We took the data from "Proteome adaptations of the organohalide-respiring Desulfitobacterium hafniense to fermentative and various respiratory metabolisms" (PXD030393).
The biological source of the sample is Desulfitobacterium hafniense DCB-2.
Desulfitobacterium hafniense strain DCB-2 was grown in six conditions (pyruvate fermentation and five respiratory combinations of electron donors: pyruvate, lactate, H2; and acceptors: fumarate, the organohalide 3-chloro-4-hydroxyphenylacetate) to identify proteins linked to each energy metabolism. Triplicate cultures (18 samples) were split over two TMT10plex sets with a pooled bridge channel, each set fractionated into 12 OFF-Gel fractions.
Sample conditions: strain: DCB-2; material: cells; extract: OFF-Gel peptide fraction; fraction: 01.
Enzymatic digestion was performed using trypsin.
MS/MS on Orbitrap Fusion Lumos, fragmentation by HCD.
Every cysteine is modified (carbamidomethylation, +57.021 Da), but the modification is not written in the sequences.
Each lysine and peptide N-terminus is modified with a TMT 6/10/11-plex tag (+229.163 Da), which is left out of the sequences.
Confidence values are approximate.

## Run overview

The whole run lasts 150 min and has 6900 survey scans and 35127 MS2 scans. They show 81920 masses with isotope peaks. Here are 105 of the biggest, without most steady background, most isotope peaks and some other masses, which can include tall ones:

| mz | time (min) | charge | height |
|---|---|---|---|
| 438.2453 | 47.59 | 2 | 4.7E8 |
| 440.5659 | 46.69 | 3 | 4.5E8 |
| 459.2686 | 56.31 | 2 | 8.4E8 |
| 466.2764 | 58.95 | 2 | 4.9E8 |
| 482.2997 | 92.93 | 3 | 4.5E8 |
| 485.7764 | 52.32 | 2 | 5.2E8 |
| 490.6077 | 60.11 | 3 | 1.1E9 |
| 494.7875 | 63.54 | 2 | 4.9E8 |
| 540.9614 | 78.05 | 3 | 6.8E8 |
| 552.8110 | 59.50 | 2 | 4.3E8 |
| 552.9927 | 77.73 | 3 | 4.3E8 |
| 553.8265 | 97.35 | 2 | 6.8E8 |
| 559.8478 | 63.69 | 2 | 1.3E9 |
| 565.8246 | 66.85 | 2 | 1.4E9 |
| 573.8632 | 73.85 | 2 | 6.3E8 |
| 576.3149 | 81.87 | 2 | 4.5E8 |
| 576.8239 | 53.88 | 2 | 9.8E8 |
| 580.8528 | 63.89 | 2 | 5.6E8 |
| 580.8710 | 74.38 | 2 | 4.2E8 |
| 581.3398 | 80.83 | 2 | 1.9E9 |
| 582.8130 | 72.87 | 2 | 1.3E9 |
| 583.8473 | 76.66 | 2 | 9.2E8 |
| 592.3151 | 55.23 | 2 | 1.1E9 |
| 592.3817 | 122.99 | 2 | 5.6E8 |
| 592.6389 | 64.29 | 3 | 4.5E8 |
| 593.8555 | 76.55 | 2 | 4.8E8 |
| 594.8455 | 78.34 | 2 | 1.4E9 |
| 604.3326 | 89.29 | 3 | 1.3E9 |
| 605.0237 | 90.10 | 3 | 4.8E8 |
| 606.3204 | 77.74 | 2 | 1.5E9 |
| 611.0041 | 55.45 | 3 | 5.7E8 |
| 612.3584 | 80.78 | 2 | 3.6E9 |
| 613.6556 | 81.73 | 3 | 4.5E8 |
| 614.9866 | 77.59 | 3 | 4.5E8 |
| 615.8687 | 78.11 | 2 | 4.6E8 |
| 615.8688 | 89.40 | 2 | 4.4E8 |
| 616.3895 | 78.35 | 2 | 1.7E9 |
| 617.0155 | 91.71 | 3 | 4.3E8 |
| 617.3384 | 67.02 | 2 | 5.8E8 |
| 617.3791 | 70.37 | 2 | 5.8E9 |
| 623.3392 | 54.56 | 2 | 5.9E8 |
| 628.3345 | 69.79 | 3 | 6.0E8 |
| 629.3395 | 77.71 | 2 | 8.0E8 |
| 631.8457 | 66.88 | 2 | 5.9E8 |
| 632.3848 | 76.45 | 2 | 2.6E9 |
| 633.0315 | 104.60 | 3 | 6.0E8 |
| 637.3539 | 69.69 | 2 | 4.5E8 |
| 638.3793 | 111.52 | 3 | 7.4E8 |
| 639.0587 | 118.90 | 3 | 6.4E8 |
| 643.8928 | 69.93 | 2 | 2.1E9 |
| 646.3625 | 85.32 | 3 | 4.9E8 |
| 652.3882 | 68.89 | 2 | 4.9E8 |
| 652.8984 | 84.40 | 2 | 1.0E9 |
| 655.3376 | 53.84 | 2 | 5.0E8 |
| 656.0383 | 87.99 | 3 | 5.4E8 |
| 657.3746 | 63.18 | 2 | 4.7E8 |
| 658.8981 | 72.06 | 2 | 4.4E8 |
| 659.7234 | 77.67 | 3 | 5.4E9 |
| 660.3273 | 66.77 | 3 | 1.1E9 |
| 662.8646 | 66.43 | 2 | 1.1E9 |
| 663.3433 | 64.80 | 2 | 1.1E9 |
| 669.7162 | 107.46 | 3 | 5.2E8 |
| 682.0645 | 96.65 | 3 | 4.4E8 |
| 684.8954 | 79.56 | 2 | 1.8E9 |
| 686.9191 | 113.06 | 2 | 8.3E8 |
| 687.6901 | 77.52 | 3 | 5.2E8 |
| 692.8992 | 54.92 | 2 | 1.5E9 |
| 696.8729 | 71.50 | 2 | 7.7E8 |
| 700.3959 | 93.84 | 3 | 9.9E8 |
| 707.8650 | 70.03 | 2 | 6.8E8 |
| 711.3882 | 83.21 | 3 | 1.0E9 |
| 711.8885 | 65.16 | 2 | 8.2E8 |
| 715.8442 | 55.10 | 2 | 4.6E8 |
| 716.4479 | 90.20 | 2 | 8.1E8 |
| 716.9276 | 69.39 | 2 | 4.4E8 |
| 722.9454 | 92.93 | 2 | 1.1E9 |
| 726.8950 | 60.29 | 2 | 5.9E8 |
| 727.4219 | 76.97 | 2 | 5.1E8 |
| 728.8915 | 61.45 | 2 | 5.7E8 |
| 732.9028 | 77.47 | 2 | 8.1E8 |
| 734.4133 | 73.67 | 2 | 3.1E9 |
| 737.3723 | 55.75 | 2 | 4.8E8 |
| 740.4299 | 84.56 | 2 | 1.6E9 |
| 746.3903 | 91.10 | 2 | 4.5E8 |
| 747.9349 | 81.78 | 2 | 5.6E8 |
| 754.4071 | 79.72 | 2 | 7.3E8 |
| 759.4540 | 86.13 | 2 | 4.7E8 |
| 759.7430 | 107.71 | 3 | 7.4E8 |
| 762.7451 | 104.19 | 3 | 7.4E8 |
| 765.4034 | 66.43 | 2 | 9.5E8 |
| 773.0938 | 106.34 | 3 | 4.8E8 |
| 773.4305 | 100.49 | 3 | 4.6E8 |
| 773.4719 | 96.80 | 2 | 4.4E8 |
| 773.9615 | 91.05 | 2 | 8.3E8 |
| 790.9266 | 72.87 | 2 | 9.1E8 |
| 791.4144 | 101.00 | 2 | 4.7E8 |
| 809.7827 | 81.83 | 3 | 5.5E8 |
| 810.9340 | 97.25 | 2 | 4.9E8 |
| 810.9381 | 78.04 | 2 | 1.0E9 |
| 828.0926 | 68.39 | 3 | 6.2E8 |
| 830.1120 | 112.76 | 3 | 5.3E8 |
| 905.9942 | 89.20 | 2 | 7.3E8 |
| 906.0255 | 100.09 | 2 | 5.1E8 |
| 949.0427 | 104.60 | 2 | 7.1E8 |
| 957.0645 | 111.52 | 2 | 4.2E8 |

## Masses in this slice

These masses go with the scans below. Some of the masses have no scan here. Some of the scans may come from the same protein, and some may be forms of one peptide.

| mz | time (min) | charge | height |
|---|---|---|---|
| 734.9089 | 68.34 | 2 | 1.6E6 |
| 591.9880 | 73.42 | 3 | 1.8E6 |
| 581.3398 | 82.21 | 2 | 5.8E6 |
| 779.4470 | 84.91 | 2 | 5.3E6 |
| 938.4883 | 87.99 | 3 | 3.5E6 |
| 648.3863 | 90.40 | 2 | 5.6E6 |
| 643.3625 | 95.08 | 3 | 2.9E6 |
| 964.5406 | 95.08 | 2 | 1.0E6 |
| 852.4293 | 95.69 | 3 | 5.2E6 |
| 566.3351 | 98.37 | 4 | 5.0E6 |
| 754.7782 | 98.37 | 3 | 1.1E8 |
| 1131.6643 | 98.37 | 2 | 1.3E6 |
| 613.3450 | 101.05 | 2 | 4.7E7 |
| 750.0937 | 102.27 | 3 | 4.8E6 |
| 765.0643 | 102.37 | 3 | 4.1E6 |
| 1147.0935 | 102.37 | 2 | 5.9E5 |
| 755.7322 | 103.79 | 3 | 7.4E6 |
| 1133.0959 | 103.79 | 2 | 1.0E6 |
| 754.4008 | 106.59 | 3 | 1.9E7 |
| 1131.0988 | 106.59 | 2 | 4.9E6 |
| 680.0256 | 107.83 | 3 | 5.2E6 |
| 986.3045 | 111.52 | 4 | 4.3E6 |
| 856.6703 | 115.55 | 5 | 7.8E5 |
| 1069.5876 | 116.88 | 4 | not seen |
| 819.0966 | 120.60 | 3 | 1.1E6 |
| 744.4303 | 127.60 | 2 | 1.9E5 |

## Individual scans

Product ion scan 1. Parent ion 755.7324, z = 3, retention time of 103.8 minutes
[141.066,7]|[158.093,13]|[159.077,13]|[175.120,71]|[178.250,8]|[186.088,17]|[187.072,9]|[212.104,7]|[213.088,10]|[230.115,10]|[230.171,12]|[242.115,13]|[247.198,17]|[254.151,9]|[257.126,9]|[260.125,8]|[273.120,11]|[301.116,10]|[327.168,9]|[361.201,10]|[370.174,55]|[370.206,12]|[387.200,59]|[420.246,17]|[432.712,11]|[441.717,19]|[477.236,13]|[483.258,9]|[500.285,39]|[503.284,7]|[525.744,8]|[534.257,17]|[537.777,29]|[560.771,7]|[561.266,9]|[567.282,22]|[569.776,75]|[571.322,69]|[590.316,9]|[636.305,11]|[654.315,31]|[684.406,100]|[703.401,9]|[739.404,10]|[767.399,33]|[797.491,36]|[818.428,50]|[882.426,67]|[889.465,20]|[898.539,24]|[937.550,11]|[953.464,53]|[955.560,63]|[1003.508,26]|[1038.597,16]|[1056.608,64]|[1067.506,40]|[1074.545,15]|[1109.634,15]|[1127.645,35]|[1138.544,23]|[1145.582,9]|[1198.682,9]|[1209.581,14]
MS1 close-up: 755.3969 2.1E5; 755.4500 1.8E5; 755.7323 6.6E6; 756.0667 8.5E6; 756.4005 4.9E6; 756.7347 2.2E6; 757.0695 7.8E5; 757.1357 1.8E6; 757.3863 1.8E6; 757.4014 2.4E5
First choice: W[+3.9949]M[+15.9949]SLDANAATGTIIALPDR (confidence 90%)
Matched peaks:
141.066	internal TG-H2O
158.093	y1-NH3
159.077	internal TG
175.120	y1
186.088	internal AN
187.072	internal DA
212.104	internal ATG-H2O
213.088	internal PD
230.115	internal ATG
230.171	whole tag
242.115	internal TGT-H2O
257.126	internal ANA
260.125	internal TGT
273.120	y2-NH3
301.116	internal DAN
370.174	y3-NH3
387.200	y3
420.246	b1
483.258	y4-NH3
500.285	y4
503.284	b2-CH4SO
567.282	b2
571.322	y5
590.316	b3-CH4SO
636.305	b3-H2O
654.315	b3
684.406	y6
703.401	b4-CH4SO
739.404	a4
767.399	b4
797.491	y7
818.428	b5-CH4SO
882.426	b5
889.465	b6-CH4SO
898.539	y8
937.550	y9-H2O
953.464	b6
955.560	y9
1003.508	b7-CH4SO
1038.597	y10-H2O
1056.608	y10
1067.506	b7
1074.545	b8-CH4SO
1109.634	y11-H2O
1127.645	y11
1138.544	b8
1145.582	b9-CH4SO
1198.682	y12
1209.581	b9

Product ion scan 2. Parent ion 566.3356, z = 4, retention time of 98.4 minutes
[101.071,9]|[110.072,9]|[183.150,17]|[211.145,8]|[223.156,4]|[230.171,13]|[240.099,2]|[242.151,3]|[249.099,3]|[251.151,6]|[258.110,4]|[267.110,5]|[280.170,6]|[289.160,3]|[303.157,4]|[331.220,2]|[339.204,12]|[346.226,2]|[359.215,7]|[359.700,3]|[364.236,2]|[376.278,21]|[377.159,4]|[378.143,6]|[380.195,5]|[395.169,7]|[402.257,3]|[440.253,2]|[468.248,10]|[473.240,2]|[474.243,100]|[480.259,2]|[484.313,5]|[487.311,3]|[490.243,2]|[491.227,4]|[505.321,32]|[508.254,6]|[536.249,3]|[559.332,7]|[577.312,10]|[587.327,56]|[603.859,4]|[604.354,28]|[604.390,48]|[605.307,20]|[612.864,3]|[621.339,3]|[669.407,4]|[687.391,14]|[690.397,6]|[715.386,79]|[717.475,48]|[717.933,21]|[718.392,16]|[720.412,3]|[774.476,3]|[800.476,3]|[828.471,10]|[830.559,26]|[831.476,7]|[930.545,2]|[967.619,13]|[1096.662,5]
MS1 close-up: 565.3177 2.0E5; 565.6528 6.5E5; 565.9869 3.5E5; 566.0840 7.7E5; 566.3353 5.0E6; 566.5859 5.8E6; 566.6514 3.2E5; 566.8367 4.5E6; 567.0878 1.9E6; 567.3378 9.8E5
First choice: EDIQLPIQEHLIVEK (confidence 99%)
Matched peaks:
101.071	immonium Q
110.072	immonium H
183.150	internal LP-CO
211.145	internal LP
223.156	internal HL-CO
230.171	whole tag
240.099	internal QE-H2O
242.151	internal IQ
249.099	internal EH-H2O
251.151	internal HL
258.110	internal QE
267.110	internal EH
331.220	a1
339.204	internal QLP
359.215	b1
364.236	internal HLI
376.278	y1
377.159	internal QEH-H2O
380.195	internal EHL
395.169	internal QEH
468.248	internal PIQE
474.243	b2
484.313	y6 2+
487.311	y2-H2O
505.321	y2
508.254	internal IQEH
587.327	b3
603.859	y8-H2O 2+
604.354	y8-NH3 2+
604.390	y3
605.307	internal PIQEH
612.864	y8 2+
669.407	y9 2+
687.391	a4
715.386	b4
717.475	y4
717.933	y10 2+
718.392	internal PIQEHL
774.476	y11 2+
800.476	a5
828.471	b5
830.559	y5
967.619	y6
1096.662	y7

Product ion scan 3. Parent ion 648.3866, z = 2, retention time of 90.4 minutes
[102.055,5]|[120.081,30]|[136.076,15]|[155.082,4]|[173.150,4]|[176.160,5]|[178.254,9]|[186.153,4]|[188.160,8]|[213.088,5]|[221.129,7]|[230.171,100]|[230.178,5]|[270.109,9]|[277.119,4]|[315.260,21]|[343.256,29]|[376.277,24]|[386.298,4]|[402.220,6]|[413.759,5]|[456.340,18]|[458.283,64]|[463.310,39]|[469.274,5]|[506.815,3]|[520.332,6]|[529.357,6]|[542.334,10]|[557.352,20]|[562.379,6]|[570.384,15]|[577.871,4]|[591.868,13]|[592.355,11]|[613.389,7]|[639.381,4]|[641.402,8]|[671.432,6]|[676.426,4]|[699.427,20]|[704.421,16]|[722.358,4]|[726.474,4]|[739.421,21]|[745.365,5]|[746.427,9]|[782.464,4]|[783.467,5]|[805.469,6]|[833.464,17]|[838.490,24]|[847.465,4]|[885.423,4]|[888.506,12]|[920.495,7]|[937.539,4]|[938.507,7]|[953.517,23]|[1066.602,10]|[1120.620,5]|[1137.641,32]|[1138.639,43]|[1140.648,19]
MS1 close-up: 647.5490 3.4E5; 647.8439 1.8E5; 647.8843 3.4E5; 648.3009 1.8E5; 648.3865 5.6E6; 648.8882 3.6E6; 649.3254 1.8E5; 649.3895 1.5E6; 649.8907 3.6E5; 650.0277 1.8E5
First choice: IDVFESK (confidence 99%)
Matched peaks:
102.055	immonium E
120.081	immonium F
230.171	whole tag
277.119	internal FE
315.260	a1
343.256	b1
376.277	y1
458.283	b2
463.310	y2
529.357	a3
557.352	b3
592.355	y3
639.381	precursor-H2O 2+
676.426	a4
704.421	b4
739.421	y4
805.469	a5
833.464	b5
838.490	y5
920.495	b6
953.517	y6

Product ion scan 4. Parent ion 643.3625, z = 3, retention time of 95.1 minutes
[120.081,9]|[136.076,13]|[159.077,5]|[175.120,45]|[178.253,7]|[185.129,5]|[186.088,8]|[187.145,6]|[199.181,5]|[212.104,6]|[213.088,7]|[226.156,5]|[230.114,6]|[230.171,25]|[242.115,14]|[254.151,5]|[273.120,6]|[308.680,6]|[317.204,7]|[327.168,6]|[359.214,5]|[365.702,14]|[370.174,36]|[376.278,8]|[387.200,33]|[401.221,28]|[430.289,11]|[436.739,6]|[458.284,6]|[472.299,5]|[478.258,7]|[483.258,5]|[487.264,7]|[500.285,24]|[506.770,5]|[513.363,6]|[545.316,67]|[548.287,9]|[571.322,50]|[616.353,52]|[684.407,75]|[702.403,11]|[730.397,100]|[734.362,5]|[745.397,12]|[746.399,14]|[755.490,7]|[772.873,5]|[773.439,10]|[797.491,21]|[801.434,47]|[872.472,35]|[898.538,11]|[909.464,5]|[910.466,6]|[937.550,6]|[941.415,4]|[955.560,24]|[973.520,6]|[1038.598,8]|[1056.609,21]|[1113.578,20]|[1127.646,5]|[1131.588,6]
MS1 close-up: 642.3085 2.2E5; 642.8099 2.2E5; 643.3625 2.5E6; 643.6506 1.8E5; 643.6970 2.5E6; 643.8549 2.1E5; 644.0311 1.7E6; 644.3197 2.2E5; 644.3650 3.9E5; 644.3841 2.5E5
Relative to scan 1, this peptide measures about 337.11 Da lighter. Shared peaks include scan 1's y4, y5, y6, y7, y8, y9, y10 and y11. Moved by the same mass: scan 1's b3 to 317.204 (b1 here), b4 to 430.289 (b2 here), b5 to 545.316 (b3 here), b6 to 616.353 (b4 here), b7 to 730.397 (b5 here).
First choice: SLDANAATGTIIALPDR (confidence 99%)
Matched peaks:
159.077	internal TG
175.120	y1
185.129	internal IA
186.088	internal AN
212.104	internal ATG-H2O
213.088	internal PD
230.114	internal ATG
230.171	whole tag
273.120	y2-NH3
317.204	b1
370.174	y3-NH3
387.200	y3
430.289	b2
483.258	y4-NH3
500.285	y4
545.316	b3
571.322	y5
616.353	b4
684.407	y6
702.403	a5
730.397	b5
773.439	a6
797.491	y7
801.434	b6
872.472	b7
898.538	y8
937.550	y9-H2O
955.560	y9
973.520	b8
1038.598	y10-H2O
1056.609	y10
1113.578	b10-H2O
1127.646	y11
1131.588	b10

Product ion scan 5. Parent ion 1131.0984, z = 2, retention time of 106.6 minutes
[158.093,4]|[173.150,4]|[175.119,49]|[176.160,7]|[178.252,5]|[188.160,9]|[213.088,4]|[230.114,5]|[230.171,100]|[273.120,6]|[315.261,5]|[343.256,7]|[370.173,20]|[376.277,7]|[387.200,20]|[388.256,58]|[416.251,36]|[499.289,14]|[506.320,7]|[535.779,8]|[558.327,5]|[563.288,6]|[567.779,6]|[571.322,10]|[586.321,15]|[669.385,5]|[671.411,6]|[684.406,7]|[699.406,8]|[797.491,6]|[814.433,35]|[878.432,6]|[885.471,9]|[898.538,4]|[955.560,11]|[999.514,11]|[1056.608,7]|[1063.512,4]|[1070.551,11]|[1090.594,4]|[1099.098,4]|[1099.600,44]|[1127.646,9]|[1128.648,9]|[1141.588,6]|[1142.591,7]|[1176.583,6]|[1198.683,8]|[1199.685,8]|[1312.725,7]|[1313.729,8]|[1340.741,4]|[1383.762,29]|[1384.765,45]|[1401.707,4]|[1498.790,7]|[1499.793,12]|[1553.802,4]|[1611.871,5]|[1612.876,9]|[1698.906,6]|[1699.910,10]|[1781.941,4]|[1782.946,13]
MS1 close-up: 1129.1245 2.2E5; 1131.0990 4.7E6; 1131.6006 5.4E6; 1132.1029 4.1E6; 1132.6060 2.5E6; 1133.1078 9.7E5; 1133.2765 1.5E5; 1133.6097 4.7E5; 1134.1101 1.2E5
Compared with scan 1, the neutral mass is about 3.99 Da lighter. Recurring here: that scan's y5, y6, y7, y8, y9, y10, y11 and y12. Moved by the same mass: scan 1's b1 to 416.251, b2 to 563.288, b5 to 878.432, b7 to 1063.512.
First choice: WM[+15.9949]SLDANAATGTIIALPDR (confidence 99%)
Matched peaks:
158.093	y1-NH3
175.119	y1
230.114	internal ATG
230.171	whole tag
273.120	y2-NH3
370.173	y3-NH3
387.200	y3
388.256	a1
416.251	b1
499.289	b2-CH4SO
563.288	b2
571.322	y5
586.321	b3-CH4SO
684.406	y6
699.406	b4-CH4SO
797.491	y7
814.433	b5-CH4SO
878.432	b5
885.471	b6-CH4SO
898.538	y8
955.560	y9
999.514	b7-CH4SO
1056.608	y10
1063.512	b7
1070.551	b8-CH4SO
1099.098	precursor-CH4SO 2+
1127.646	y11
1128.648	y11 isotope
1141.588	b9-CH4SO
1142.591	b9-CH4SO isotope
1198.683	y12
1199.685	y12 isotope
1312.725	y13
1313.729	y13 isotope
1383.762	y14
1384.765	y14 isotope
1498.790	y15
1499.793	y15 isotope
1611.871	y16
1612.876	y16 isotope
1698.906	y17
1699.910	y17 isotope
1781.941	y18-CH4SO

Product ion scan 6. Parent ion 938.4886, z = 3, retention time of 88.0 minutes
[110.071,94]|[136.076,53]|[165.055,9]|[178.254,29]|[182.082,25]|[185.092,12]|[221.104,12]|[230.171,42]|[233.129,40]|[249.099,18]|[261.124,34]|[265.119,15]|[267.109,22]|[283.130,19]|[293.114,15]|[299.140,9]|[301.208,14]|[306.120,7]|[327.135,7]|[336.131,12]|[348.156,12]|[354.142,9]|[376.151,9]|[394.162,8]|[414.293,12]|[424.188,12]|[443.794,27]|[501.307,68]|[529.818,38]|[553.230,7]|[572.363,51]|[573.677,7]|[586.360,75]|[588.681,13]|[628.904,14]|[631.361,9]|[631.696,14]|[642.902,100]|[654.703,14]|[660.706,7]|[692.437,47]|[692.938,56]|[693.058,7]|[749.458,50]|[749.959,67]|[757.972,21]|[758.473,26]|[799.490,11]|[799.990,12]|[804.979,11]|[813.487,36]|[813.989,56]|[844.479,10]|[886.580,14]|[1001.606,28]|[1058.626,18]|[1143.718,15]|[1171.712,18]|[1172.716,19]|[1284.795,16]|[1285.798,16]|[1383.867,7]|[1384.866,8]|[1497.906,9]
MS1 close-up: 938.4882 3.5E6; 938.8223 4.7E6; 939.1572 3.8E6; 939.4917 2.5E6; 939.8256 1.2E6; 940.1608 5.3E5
First choice: ALKDDGILVNQHESPYYETY (confidence 99%)
Matched peaks:
110.071	immonium H
136.076	immonium Y
182.082	y1
185.092	internal SP
230.171	whole tag
233.129	internal PY-CO
249.099	internal HE-H2O
261.124	internal PY
265.119	y2-H2O
267.109	internal HE
283.130	y2
293.114	internal YE
299.140	internal YY-CO
301.208	b1
327.135	internal YY
336.131	internal HES-H2O
348.156	internal SPY
354.142	internal HES
394.162	y3-H2O
414.293	b2
424.188	internal PYY
443.794	b4 2+
501.307	b5 2+
529.818	b6 2+
553.230	internal PYYE
586.360	b7 2+
642.902	b8 2+
692.437	b9 2+
692.938	b9 2+ isotope
749.458	b10 2+
749.959	b10 2+ isotope
804.979	b11-NH3 2+
813.487	b11 2+
813.989	b11 2+ isotope
886.580	b4
1001.606	b5
1058.626	b6
1143.718	a7
1171.712	b7
1172.716	b7 isotope
1284.795	b8
1285.798	b8 isotope
1383.867	b9
1384.866	b9 isotope
1497.906	b10

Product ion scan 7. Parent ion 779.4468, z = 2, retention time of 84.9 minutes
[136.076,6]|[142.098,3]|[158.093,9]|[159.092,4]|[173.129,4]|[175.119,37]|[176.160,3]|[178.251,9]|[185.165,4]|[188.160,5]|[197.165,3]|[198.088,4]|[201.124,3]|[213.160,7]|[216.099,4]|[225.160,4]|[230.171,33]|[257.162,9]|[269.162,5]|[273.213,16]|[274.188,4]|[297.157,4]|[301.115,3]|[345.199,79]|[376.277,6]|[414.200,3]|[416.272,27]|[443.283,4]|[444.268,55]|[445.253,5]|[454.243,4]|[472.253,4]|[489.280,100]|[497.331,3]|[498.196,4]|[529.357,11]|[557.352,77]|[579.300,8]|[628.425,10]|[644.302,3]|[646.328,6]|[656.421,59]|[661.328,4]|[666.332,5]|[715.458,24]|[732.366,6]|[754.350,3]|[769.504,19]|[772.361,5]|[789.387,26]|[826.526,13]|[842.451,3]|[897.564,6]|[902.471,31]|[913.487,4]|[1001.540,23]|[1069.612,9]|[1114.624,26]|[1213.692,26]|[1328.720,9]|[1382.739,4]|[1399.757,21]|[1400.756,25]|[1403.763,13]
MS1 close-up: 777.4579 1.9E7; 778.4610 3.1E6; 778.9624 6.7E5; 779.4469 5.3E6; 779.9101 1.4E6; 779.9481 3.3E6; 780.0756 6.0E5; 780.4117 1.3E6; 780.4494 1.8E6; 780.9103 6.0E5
First choice: DVLVIGAGDGGTVR (confidence 99%)
Matched peaks:
158.093	y1-NH3
173.129	internal TV-CO
175.119	y1
185.165	internal VL-CO
198.088	internal GGT-H2O
201.124	internal TV
213.160	internal VL
216.099	internal GGT
230.171	whole tag
257.162	y2-NH3
274.188	y2
301.115	internal GAGD
345.199	b1
416.272	a2
444.268	b2
472.253	y5-NH3
489.280	y5
529.357	a3
557.352	b3
628.425	a4
644.302	y7-NH3
656.421	b4
661.328	y7
732.366	y8
769.504	b5
772.361	y9-NH3
789.387	y9
826.526	b6
897.564	b7
902.471	y10
1001.540	y11
1069.612	b9
1114.624	y12
1213.692	y13

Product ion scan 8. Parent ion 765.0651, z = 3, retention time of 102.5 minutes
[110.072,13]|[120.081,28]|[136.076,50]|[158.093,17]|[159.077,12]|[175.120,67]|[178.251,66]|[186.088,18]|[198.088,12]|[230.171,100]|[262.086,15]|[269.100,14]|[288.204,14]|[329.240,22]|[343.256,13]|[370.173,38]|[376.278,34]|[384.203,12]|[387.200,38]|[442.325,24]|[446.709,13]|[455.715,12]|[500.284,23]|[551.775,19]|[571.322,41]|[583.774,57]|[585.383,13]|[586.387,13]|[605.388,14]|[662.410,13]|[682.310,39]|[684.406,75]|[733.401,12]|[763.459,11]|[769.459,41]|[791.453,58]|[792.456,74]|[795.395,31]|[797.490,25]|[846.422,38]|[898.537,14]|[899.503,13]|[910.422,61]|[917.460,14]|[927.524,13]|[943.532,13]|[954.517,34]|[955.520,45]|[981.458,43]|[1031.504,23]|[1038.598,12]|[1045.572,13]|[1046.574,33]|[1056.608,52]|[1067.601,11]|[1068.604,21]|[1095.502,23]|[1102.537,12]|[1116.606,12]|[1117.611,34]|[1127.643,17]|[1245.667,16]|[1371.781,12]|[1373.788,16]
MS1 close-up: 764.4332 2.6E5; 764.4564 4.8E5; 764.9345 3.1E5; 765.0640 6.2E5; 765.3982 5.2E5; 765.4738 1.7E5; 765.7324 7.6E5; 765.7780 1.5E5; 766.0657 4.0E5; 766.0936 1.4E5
Relative to scan 5, this peptide measures about 31.99 Da heavier. The peaks in common include that scan's y1, y3, y5, y6, y7, y8, y10 and y11. Shifted by that mass: scan 5's b5 to 910.422, b7 to 1095.502.
First choice: W[+31.9898]M[+15.9949]SLDANAATGTIIALPDR (confidence 85%); or something else (confidence 15%)
Matched peaks:
158.093	y1-NH3
175.120	y1
230.171	whole tag
370.173	y3-NH3
387.200	y3
500.284	y4
571.322	y5
682.310	b3
684.406	y6
795.395	b4
797.490	y7
846.422	b5-CH4SO
898.537	y8
910.422	b5
917.460	b6-CH4SO
981.458	b6
1031.504	b7-CH4SO
1038.598	y10-H2O
1056.608	y10
1095.502	b7
1102.537	b8-CH4SO
1127.643	y11

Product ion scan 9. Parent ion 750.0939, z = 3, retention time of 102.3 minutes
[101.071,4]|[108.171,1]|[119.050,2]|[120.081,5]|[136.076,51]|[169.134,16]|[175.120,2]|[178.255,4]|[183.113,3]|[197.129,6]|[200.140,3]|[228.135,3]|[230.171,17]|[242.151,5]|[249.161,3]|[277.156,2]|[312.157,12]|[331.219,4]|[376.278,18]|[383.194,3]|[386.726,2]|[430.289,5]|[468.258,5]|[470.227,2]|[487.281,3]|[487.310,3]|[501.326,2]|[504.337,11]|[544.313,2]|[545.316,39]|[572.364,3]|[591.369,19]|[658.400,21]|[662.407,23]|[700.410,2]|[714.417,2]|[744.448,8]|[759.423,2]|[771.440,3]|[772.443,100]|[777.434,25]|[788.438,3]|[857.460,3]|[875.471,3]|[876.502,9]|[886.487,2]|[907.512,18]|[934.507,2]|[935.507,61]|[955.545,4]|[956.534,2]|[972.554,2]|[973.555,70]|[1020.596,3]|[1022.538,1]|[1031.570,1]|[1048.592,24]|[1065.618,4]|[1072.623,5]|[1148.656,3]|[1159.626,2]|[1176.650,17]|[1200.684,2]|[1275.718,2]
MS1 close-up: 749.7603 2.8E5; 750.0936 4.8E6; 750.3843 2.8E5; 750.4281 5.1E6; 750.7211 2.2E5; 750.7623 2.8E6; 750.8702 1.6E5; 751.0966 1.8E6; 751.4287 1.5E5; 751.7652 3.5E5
First choice: TVDLNYLQVPVDASQK (confidence 99%)
Matched peaks:
101.071	immonium Q
136.076	immonium Y
169.134	internal VP-CO
197.129	internal VP
200.140	internal LN-CO
228.135	internal LN
230.171	whole tag
242.151	internal LQ
249.161	internal YL-CO
277.156	internal YL
312.157	internal PVD
331.219	b1
376.278	y1
383.194	internal PVDA
430.289	b2
470.227	internal PVDAS
487.281	y7 2+
487.310	y2-NH3
504.337	y2
545.316	b3
591.369	y3
658.400	b4
662.407	y4
744.448	a5
759.423	y5-H2O
772.443	b5
777.434	y5
876.502	y6
907.512	a6
935.507	b6
955.545	y7-H2O
956.534	y7-NH3
973.555	y7
1020.596	a7
1031.570	b7-NH3
1048.592	b7
1072.623	y8
1148.656	a8
1159.626	b8-NH3
1176.650	b8
1200.684	y9
1275.718	b9

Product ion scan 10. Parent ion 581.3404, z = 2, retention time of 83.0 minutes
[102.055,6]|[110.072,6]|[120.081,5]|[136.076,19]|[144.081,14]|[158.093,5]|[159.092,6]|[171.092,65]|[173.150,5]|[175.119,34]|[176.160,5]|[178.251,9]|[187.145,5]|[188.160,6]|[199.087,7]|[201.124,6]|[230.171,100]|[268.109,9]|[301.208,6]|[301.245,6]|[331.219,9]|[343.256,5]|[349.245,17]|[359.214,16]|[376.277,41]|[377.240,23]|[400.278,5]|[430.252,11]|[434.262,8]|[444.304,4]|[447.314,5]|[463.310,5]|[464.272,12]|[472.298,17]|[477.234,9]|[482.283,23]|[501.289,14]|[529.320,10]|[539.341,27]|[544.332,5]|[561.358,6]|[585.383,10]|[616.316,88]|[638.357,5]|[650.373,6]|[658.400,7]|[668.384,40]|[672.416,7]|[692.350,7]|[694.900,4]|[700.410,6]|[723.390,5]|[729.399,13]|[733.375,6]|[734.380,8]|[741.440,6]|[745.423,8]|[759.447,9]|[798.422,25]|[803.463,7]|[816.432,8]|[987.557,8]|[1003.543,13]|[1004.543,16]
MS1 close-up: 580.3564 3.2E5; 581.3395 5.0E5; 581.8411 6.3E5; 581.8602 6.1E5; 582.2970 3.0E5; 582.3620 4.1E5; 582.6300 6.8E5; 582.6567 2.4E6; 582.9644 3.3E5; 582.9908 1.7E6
First choice: EILSSLDR (confidence 90%)
Matched peaks:
102.055	immonium E
158.093	y1-NH3
175.119	y1
230.171	whole tag
331.219	a1
359.214	b1
444.304	a2
472.298	b2
585.383	b3
672.416	b4
741.440	b5-H2O
759.447	b5
803.463	y7
987.557	b7

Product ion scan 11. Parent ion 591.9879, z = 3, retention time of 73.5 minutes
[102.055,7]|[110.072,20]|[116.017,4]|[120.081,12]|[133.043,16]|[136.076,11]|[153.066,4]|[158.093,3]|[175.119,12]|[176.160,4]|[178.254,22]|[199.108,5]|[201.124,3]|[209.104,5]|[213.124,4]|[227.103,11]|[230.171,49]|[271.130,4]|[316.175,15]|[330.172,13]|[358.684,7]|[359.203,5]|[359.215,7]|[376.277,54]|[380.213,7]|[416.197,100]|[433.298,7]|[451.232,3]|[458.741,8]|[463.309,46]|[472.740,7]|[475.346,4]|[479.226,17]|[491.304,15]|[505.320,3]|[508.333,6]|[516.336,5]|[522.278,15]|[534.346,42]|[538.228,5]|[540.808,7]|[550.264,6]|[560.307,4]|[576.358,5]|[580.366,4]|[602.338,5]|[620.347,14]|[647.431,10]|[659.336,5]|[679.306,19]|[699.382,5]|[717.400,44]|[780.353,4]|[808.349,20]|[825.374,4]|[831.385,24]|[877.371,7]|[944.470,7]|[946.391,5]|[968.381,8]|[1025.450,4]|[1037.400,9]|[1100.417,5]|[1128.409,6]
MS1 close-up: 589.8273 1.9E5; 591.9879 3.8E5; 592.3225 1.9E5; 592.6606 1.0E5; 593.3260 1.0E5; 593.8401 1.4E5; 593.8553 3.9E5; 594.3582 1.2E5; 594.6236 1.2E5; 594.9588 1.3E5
First choice: EYHGDLLPEDK (confidence 99%)
Matched peaks:
102.055	immonium E
110.072	immonium H
136.076	immonium Y
199.108	internal PE-CO
227.103	internal PE
230.171	whole tag
330.172	b3 2+
358.684	b4 2+
359.203	y4 2+
359.215	b1
376.277	y1
416.197	b5 2+
472.740	b6 2+
491.304	y2
522.278	b2
602.338	y3-H2O
620.347	y3
659.336	b3
717.400	y4
831.385	b5
944.470	b6

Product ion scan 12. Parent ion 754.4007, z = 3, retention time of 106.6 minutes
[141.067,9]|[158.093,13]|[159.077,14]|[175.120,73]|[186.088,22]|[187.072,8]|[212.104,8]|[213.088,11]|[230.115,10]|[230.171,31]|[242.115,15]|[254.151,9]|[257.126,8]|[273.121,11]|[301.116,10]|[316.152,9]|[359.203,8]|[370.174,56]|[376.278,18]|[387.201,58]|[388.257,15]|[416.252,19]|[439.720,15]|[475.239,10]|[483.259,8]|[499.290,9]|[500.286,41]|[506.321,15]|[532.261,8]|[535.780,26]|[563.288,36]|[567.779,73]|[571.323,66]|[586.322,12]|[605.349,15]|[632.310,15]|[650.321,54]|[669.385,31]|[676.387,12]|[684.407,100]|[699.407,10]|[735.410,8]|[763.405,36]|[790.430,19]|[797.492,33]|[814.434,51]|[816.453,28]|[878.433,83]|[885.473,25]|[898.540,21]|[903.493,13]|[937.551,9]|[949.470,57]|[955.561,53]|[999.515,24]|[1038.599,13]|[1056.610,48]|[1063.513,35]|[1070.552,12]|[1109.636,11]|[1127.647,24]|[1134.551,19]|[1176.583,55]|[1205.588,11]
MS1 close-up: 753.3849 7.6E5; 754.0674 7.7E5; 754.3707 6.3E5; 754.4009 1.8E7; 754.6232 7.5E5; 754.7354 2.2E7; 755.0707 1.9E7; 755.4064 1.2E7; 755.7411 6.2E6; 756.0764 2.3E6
The same neutral mass as scan 5, at another charge and at about the same time. The peaks in common include that scan's y3, y5, y6, y7, y8, y9, y10 and y11.
First choice: WM[+15.9949]SLDANAATGTIIALPDR (confidence 99%)
Matched peaks:
141.067	internal TG-H2O
158.093	y1-NH3
159.077	internal TG
175.120	y1
186.088	internal AN
187.072	internal DA
212.104	internal ATG-H2O
213.088	internal PD
230.115	internal ATG
230.171	whole tag
257.126	internal ANA
273.121	y2-NH3
301.116	internal DAN
316.152	internal SLD
370.174	y3-NH3
387.201	y3
388.257	a1
416.252	b1
483.259	y4-NH3
499.290	b2-CH4SO
500.286	y4
563.288	b2
571.323	y5
586.322	b3-CH4SO
632.310	b3-H2O
650.321	b3
684.407	y6
699.407	b4-CH4SO
735.410	a4
763.405	b4
797.492	y7
814.434	b5-CH4SO
878.433	b5
885.473	b6-CH4SO
898.540	y8
937.551	y9-H2O
949.470	b6
955.561	y9
999.515	b7-CH4SO
1038.599	y10-H2O
1056.610	y10
1063.513	b7
1070.552	b8-CH4SO
1109.636	y11-H2O
1127.647	y11
1134.551	b8
1205.588	b9

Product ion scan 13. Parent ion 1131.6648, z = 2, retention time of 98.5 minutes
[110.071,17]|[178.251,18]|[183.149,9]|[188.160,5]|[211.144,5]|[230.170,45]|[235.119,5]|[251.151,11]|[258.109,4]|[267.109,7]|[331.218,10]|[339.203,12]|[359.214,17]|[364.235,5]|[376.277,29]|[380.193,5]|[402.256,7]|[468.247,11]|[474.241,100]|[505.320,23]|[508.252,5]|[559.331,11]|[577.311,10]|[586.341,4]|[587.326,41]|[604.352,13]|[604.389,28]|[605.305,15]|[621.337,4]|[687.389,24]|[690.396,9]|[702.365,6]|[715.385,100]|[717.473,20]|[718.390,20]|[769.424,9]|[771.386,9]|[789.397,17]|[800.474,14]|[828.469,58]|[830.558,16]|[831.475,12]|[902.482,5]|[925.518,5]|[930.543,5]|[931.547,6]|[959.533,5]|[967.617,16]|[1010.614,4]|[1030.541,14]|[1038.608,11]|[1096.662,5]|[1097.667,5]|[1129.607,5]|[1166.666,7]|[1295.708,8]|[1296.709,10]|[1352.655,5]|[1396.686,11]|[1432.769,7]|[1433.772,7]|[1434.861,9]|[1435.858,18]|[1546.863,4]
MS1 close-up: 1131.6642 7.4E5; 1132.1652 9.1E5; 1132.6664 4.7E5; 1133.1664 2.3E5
The same neutral mass as scan 2, in a different charge state and at about the same time. The peaks in common include scan 2's b5, y1, y2, y3, y4, y5, y6 and y7.
First choice: EDIQLPIQEHLIVEK (confidence 99%)
Matched peaks:
110.071	immonium H
183.149	internal LP-CO
211.144	internal LP
230.170	whole tag
251.151	internal HL
258.109	internal QE
267.109	internal EH
331.218	a1
339.203	internal QLP
359.214	b1
364.235	internal HLI
376.277	y1
380.193	internal EHL
468.247	internal PIQE
474.241	b2
505.320	y2
508.252	internal IQEH
559.331	a3
587.326	b3
604.352	y8-NH3 2+
604.389	y3
605.305	internal PIQEH
687.389	a4
715.385	b4
717.473	y4
718.390	internal PIQEHL
800.474	a5
828.469	b5
830.558	y5
925.518	b6
967.617	y6
1010.614	a7
1038.608	b7
1096.662	y7
1097.667	y7 isotope
1166.666	b8
1295.708	b9
1296.709	b9 isotope
1432.769	b10
1433.772	b10 isotope
1434.861	y10

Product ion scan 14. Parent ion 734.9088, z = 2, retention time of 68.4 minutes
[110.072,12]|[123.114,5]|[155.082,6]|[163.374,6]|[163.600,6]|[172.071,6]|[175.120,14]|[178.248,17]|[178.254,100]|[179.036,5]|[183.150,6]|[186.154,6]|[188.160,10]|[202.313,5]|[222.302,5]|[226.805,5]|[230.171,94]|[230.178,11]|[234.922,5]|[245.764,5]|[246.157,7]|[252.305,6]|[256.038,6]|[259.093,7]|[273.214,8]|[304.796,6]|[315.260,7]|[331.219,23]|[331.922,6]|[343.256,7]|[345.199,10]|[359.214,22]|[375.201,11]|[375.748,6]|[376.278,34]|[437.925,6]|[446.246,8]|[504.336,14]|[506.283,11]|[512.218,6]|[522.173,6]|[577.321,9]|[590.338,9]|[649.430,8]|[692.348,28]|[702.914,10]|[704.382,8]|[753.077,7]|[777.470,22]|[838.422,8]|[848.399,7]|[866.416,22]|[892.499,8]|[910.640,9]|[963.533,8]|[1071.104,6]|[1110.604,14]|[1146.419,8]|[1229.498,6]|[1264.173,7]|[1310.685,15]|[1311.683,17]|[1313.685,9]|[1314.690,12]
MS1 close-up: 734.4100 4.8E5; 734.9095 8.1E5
First choice: EFADSSVQK (confidence 99%)
Matched peaks:
230.171	whole tag
331.219	a1
359.214	b1
376.278	y1
504.336	y2
506.283	b2
577.321	b3
692.348	b4
777.470	y5
838.422	a6
848.399	b6-H2O
866.416	b6
892.499	y6
963.533	y7
1110.604	y8

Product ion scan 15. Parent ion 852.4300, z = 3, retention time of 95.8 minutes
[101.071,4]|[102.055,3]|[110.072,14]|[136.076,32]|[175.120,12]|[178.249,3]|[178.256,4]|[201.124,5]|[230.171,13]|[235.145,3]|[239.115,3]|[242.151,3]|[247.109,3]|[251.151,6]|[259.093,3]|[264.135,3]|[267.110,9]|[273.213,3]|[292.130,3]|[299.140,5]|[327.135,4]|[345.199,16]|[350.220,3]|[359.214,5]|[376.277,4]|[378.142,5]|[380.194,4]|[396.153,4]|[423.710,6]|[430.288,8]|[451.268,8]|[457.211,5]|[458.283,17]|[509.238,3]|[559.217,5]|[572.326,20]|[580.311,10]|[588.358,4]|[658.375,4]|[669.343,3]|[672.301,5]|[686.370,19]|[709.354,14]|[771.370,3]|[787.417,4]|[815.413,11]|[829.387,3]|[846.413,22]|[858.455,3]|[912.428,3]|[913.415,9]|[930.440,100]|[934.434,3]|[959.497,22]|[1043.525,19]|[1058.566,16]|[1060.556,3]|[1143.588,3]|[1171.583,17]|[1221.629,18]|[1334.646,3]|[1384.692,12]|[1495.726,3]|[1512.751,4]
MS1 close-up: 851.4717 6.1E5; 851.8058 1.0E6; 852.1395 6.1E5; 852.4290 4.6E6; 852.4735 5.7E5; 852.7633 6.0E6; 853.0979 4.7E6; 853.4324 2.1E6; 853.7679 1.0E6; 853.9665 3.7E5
First choice: DINNEDIQYYVIHEEYIR (confidence 99%)
Matched peaks:
101.071	immonium Q
102.055	immonium E
110.072	immonium H
136.076	immonium Y
175.120	y1
230.171	whole tag
239.115	internal HE-CO
242.151	internal IQ
251.151	internal IH
259.093	internal EE
264.135	internal QY-CO
267.110	internal HE
292.130	internal QY
299.140	internal YY-CO
327.135	internal YY
345.199	b1
350.220	internal VIH
378.142	internal HEE-H2O
380.194	internal IHE
396.153	internal HEE
423.710	y6 2+
430.288	a2
451.268	y3
458.283	b2
509.238	internal IHEE
559.217	internal HEEY
572.326	b3
580.311	y4
658.375	a4
669.343	b4-NH3
686.370	b4
709.354	y5
787.417	a5
815.413	b5
829.387	y6-NH3
846.413	y6
912.428	b6-H2O
913.415	b6-NH3
930.440	b6
959.497	y7
1043.525	b7
1058.566	y8
1143.588	a8
1171.583	b8
1221.629	y9
1334.646	b9
1384.692	y10
1495.726	y11-NH3
1512.751	y11

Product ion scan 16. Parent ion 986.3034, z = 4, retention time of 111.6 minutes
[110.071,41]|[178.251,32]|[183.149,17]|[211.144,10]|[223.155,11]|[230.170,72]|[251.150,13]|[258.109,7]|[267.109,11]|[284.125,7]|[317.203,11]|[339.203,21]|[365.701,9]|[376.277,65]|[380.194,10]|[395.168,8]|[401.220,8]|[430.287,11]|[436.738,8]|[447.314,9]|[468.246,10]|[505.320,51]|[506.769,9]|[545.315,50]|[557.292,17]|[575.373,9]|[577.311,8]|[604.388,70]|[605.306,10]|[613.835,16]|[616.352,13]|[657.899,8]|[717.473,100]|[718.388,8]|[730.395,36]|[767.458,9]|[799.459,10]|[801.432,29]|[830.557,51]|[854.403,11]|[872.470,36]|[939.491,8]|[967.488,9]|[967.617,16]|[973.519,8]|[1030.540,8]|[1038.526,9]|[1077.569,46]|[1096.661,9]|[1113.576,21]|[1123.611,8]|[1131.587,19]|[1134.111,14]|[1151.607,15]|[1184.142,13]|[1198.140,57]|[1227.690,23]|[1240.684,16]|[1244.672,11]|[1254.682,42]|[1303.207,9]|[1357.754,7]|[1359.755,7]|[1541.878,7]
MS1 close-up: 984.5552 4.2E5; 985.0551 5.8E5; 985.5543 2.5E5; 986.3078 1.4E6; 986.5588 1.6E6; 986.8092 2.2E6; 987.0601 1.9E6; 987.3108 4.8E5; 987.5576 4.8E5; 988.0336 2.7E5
Against scan 13, the neutral mass is about 1679.87 Da heavier. Shared peaks include that scan's y1, y2, y3, y4, y5, y6 and y7.
First choice: SLDANAATGTIIALPDREDIQLPIQEHLIVEK (confidence 90%)
Matched peaks:
110.071	immonium H
183.149	internal LP-CO
211.144	internal LP
223.155	internal HL-CO
230.170	whole tag
251.150	internal HL
258.109	internal QE
267.109	internal EH
317.203	b1
339.203	internal QLP
376.277	y1
380.194	internal EHL
395.168	internal QEH
430.287	b2
468.246	internal PIQE
505.320	y2
545.315	b3
604.388	y3
605.306	internal PIQEH
616.352	b4
717.473	y4
718.388	internal PIQEHL
730.395	b5
801.432	b6
830.557	y5
872.470	b7
967.617	y6
973.519	b8
1030.540	b9
1077.569	b19 2+
1096.661	y7
1113.576	b10-H2O
1131.587	b10
1134.111	b20 2+
1198.140	b21 2+
1244.672	b11
1254.682	b22 2+
1303.207	b23 2+
1357.754	b12
1359.755	b24 2+
1541.878	b14

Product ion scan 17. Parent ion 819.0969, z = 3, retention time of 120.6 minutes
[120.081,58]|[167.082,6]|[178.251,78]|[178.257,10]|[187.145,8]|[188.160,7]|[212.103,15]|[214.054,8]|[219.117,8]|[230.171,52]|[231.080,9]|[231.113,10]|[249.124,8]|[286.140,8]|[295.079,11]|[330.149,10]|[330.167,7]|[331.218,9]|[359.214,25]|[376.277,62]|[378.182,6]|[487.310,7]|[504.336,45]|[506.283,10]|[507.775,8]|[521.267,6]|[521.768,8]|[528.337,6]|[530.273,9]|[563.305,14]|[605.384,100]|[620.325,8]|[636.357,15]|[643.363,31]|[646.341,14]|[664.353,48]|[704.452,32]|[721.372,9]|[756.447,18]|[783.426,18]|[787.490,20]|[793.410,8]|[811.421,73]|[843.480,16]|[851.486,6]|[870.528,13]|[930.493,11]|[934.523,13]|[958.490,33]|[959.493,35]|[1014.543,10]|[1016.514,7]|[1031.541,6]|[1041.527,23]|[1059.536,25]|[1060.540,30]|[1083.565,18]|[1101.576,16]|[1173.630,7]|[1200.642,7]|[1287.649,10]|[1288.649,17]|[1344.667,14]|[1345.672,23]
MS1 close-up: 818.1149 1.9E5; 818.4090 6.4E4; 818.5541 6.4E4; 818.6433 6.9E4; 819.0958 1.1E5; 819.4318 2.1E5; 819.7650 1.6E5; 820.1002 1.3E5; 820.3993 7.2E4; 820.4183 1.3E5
First choice: EFGTFFTLDGLM[+15.9949]M[+15.9949]VTQK (confidence 99%)
Matched peaks:
120.081	immonium F
230.171	whole tag
231.113	internal TF-H2O
249.124	internal TF
286.140	internal LDG
295.079	internal M[+15.9949]M[+15.9949]
330.167	internal TLD
331.218	a1
359.214	b1
376.277	y1
487.310	y2-NH3
504.336	y2
506.283	b2
563.305	b3
605.384	y3
636.357	a4
646.341	b4-H2O
664.353	b4
704.452	y4
783.426	a5
787.490	y5-CH4SO
793.410	b5-H2O
811.421	b5
851.486	y5
930.493	a6
934.523	y6-CH4SO
958.490	b6
959.493	b6 isotope
1031.541	a7
1041.527	b7-H2O
1059.536	b7
1060.540	b7 isotope
1287.649	b9
1344.667	b10

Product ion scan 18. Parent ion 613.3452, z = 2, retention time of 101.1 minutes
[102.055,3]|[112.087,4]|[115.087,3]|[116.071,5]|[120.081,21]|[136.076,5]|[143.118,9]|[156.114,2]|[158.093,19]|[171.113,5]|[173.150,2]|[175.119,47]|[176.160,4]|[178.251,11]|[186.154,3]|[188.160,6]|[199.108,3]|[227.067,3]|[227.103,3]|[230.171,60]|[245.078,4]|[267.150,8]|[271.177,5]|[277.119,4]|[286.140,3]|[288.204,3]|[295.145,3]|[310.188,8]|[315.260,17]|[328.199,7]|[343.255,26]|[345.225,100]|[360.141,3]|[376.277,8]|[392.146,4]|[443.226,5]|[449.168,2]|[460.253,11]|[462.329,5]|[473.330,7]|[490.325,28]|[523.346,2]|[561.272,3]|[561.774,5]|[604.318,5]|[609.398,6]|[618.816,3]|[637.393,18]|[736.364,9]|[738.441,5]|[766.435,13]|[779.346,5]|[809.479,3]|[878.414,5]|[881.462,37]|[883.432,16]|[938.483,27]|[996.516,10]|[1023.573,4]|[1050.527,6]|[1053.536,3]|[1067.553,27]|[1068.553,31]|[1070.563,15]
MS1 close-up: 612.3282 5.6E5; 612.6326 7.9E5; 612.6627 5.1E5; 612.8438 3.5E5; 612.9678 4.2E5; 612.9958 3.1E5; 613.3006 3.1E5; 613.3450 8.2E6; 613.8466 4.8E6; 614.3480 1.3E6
First choice: LFFEDGLR (confidence 99%)
Matched peaks:
102.055	immonium E
112.087	immonium R-NH3
120.081	immonium F
143.118	internal GL-CO
158.093	y1-NH3
171.113	internal GL
175.119	y1
227.067	internal ED-H2O
230.171	whole tag
245.078	internal ED
267.150	internal FF-CO
271.177	y2-NH3
277.119	internal FE
286.140	internal DGL
288.204	y2
295.145	internal FF
315.260	a1
328.199	y3-NH3
343.255	b1
345.225	y3
392.146	internal FED
443.226	y4-NH3
449.168	internal FEDG
460.253	y4
462.329	a2
490.325	b2
609.398	a3
637.393	b3
736.364	y6
738.441	a4
766.435	b4
881.462	b5
883.432	y7
938.483	b6

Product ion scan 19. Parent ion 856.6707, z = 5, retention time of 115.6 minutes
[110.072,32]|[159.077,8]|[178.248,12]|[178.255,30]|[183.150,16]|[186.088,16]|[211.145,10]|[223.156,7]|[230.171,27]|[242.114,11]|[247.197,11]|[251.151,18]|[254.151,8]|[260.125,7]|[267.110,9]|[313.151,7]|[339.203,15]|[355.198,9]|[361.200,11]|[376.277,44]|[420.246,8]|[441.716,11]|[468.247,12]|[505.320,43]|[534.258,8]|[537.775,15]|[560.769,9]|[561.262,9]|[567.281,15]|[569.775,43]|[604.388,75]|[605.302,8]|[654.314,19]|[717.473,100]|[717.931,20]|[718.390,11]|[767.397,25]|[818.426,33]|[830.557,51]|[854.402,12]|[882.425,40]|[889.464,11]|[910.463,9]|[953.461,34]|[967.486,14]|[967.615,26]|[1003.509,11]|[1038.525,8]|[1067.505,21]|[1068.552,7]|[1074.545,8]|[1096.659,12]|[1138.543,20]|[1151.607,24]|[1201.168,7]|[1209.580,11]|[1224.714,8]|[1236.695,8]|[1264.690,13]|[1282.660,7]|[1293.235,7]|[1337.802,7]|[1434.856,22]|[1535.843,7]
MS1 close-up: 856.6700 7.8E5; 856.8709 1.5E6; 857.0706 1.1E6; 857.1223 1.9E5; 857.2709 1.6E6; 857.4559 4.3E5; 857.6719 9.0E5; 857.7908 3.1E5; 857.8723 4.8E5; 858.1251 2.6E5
Against scan 1, this peptide measures about 2014.14 Da heavier. The peaks in common include that scan's b2, b3, b4, b5, b6, b7, b8 and b9.
First choice: W[+3.9949]M[+15.9949]SLDANAATGTIIALPDREDIQLPIQEHLIVEK (confidence 90%)
Matched peaks:
110.072	immonium H
159.077	internal TG
183.150	internal LP-CO
186.088	internal AN
211.145	internal LP
223.156	internal HL-CO
230.171	whole tag
242.114	internal TGT-H2O
251.151	internal HL
260.125	internal TGT
267.110	internal EH
339.203	internal QLP
376.277	y1
420.246	b1
468.247	internal PIQE
505.320	y2
567.281	b2
604.388	y3
605.302	internal PIQEH
654.314	b3
717.473	y4
717.931	y10 2+
718.390	internal PIQEHL
767.397	b4
818.426	b5-CH4SO
830.557	y5
882.425	b5
889.464	b6-CH4SO
953.461	b6
967.615	y6
1003.509	b7-CH4SO
1067.505	b7
1074.545	b8-CH4SO
1096.659	y7
1138.543	b8
1201.168	y18 2+
1209.580	b9
1224.714	y8
1293.235	y20 2+
1337.802	y9
1434.856	y10

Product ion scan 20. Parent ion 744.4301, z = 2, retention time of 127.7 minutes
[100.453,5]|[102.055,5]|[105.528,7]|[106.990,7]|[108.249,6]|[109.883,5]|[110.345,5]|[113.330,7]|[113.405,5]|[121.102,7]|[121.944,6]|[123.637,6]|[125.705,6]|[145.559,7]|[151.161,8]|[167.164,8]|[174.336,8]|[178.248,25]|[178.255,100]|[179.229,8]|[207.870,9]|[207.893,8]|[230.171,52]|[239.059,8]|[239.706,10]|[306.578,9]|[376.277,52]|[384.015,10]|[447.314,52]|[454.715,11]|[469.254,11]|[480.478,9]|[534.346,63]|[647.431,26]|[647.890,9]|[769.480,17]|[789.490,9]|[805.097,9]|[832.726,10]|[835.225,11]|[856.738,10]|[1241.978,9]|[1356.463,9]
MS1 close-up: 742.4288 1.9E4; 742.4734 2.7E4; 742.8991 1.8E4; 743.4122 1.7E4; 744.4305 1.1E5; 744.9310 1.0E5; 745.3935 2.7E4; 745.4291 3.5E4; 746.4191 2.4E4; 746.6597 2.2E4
First choice: no reliable match

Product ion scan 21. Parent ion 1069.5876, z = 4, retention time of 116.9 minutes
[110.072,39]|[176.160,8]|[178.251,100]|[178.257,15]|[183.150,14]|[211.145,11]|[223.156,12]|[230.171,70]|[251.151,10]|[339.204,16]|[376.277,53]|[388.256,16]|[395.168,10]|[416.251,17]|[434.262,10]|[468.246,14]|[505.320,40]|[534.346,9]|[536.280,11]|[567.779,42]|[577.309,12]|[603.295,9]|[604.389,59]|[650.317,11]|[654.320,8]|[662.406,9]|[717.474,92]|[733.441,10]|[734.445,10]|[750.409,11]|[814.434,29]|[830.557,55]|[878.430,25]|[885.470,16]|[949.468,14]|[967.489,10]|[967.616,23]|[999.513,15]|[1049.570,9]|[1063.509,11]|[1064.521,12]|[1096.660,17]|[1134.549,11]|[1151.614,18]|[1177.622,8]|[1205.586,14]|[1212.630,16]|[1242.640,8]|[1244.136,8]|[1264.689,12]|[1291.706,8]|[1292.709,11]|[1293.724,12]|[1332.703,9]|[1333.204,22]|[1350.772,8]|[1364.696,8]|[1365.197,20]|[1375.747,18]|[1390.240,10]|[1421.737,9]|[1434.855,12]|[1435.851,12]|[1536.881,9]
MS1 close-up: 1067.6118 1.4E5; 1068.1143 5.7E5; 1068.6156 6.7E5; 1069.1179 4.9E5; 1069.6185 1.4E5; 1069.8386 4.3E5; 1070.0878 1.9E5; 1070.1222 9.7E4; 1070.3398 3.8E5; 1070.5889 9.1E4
Compared with scan 19, this peptide measures about 4.00 Da lighter. Recurring here: that scan's y1, y2, y3, y4, y5, y6, y7 and y10. Shifted by that mass: scan 19's b1 to 416.251, b3 to 650.317, b5 to 878.430, b6 to 949.468, b7 to 1063.509.
First choice: WM[+15.9949]SLDANAATGTIIALPDREDIQLPIQEHLIVEK (confidence 99%)
Matched peaks:
110.072	immonium H
183.150	internal LP-CO
211.145	internal LP
223.156	internal HL-CO
230.171	whole tag
251.151	internal HL
339.204	internal QLP
376.277	y1
388.256	a1
395.168	internal QEH
416.251	b1
468.246	internal PIQE
505.320	y2
604.389	y3
650.317	b3
717.474	y4
814.434	b5-CH4SO
830.557	y5
878.430	b5
885.470	b6-CH4SO
949.468	b6
967.616	y6
999.513	b7-CH4SO
1063.509	b7
1064.521	b7 isotope
1096.660	y7
1134.549	b8
1205.586	b9
1242.640	b10-CH4SO
1244.136	b21 2+
1364.696	b23 2+
1365.197	b23 2+ isotope
1434.855	y10
1435.851	y10 isotope

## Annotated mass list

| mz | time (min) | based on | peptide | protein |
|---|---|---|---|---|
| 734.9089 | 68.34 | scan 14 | EFADSSVQK | Cd(2+)-exporting ATPase (B8FYA3) |
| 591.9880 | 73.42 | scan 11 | EYHGDLLPEDK | Cd(2+)-exporting ATPase (B8FYA3) |
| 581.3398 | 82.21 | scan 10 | EILSSLDR | rpsD |
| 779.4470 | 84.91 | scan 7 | DVLVIGAGDGGTVR | speE |
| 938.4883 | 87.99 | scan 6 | ALKDDGILVNQHESPYYETY | speE |
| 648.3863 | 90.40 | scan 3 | IDVFESK | speE |
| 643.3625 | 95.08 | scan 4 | SLDANAATGTIIALPDR | rpsD |
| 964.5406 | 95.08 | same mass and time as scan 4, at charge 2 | SLDANAATGTIIALPDR | rpsD |
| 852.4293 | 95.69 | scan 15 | DINNEDIQYYVIHEEYIR | DUF881 domain-containing protein (B8FZD2) |
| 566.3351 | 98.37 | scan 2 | EDIQLPIQEHLIVEK | rpsD |
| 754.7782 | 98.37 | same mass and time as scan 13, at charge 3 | EDIQLPIQEHLIVEK | rpsD |
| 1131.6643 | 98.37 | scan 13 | EDIQLPIQEHLIVEK | rpsD |
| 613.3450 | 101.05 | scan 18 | LFFEDGLR | speE |
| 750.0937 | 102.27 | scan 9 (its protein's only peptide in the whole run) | TVDLNYLQVPVDASQK | YdjG (B8G038) (rests on one peptide) |
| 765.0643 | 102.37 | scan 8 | W[+31.9898]M[+15.9949]SLDANAATGTIIALPDR | rpsD |
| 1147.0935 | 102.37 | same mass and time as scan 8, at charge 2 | W[+31.9898]M[+15.9949]SLDANAATGTIIALPDR | rpsD |
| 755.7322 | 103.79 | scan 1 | W[+3.9949]M[+15.9949]SLDANAATGTIIALPDR | rpsD |
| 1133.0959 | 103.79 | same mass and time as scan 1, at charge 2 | W[+3.9949]M[+15.9949]SLDANAATGTIIALPDR | rpsD |
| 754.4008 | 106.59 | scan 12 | WM[+15.9949]SLDANAATGTIIALPDR | rpsD |
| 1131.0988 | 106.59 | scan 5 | WM[+15.9949]SLDANAATGTIIALPDR | rpsD |
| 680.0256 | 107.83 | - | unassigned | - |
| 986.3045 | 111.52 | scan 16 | SLDANAATGTIIALPDREDIQLPIQEHLIVEK | rpsD |
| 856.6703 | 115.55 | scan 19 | W[+3.9949]M[+15.9949]SLDANAATGTIIALPDREDIQLPIQEHLIVEK | rpsD |
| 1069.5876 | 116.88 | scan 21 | WM[+15.9949]SLDANAATGTIIALPDREDIQLPIQEHLIVEK | rpsD |
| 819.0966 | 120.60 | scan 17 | EFGTFFTLDGLM[+15.9949]M[+15.9949]VTQK | speE |
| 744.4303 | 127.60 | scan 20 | unassigned | - |

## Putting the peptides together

- Scans 1, 2, 4, 5, 8, 10, 12, 13, 16, 19 and 21: 6 peptides of Small ribosomal subunit protein uS4 (rpsD, B8G1Z3). These scans cover residues 160-167 and 172-205 of its 208 residues.
- Scans 3, 6, 7, 17 and 18: 5 peptides of Polyamine aminopropyltransferase (speE, B8FZG7). These scans cover residues 33-56, 78-91, 133-140 and 178-197 of its 284 residues.
- Scans 11 and 14: 2 peptides of Cd(2+)-exporting ATPase (Dhaf_0927, B8FYA3). These scans cover residues 373-381 and 652-662 of its 800 residues.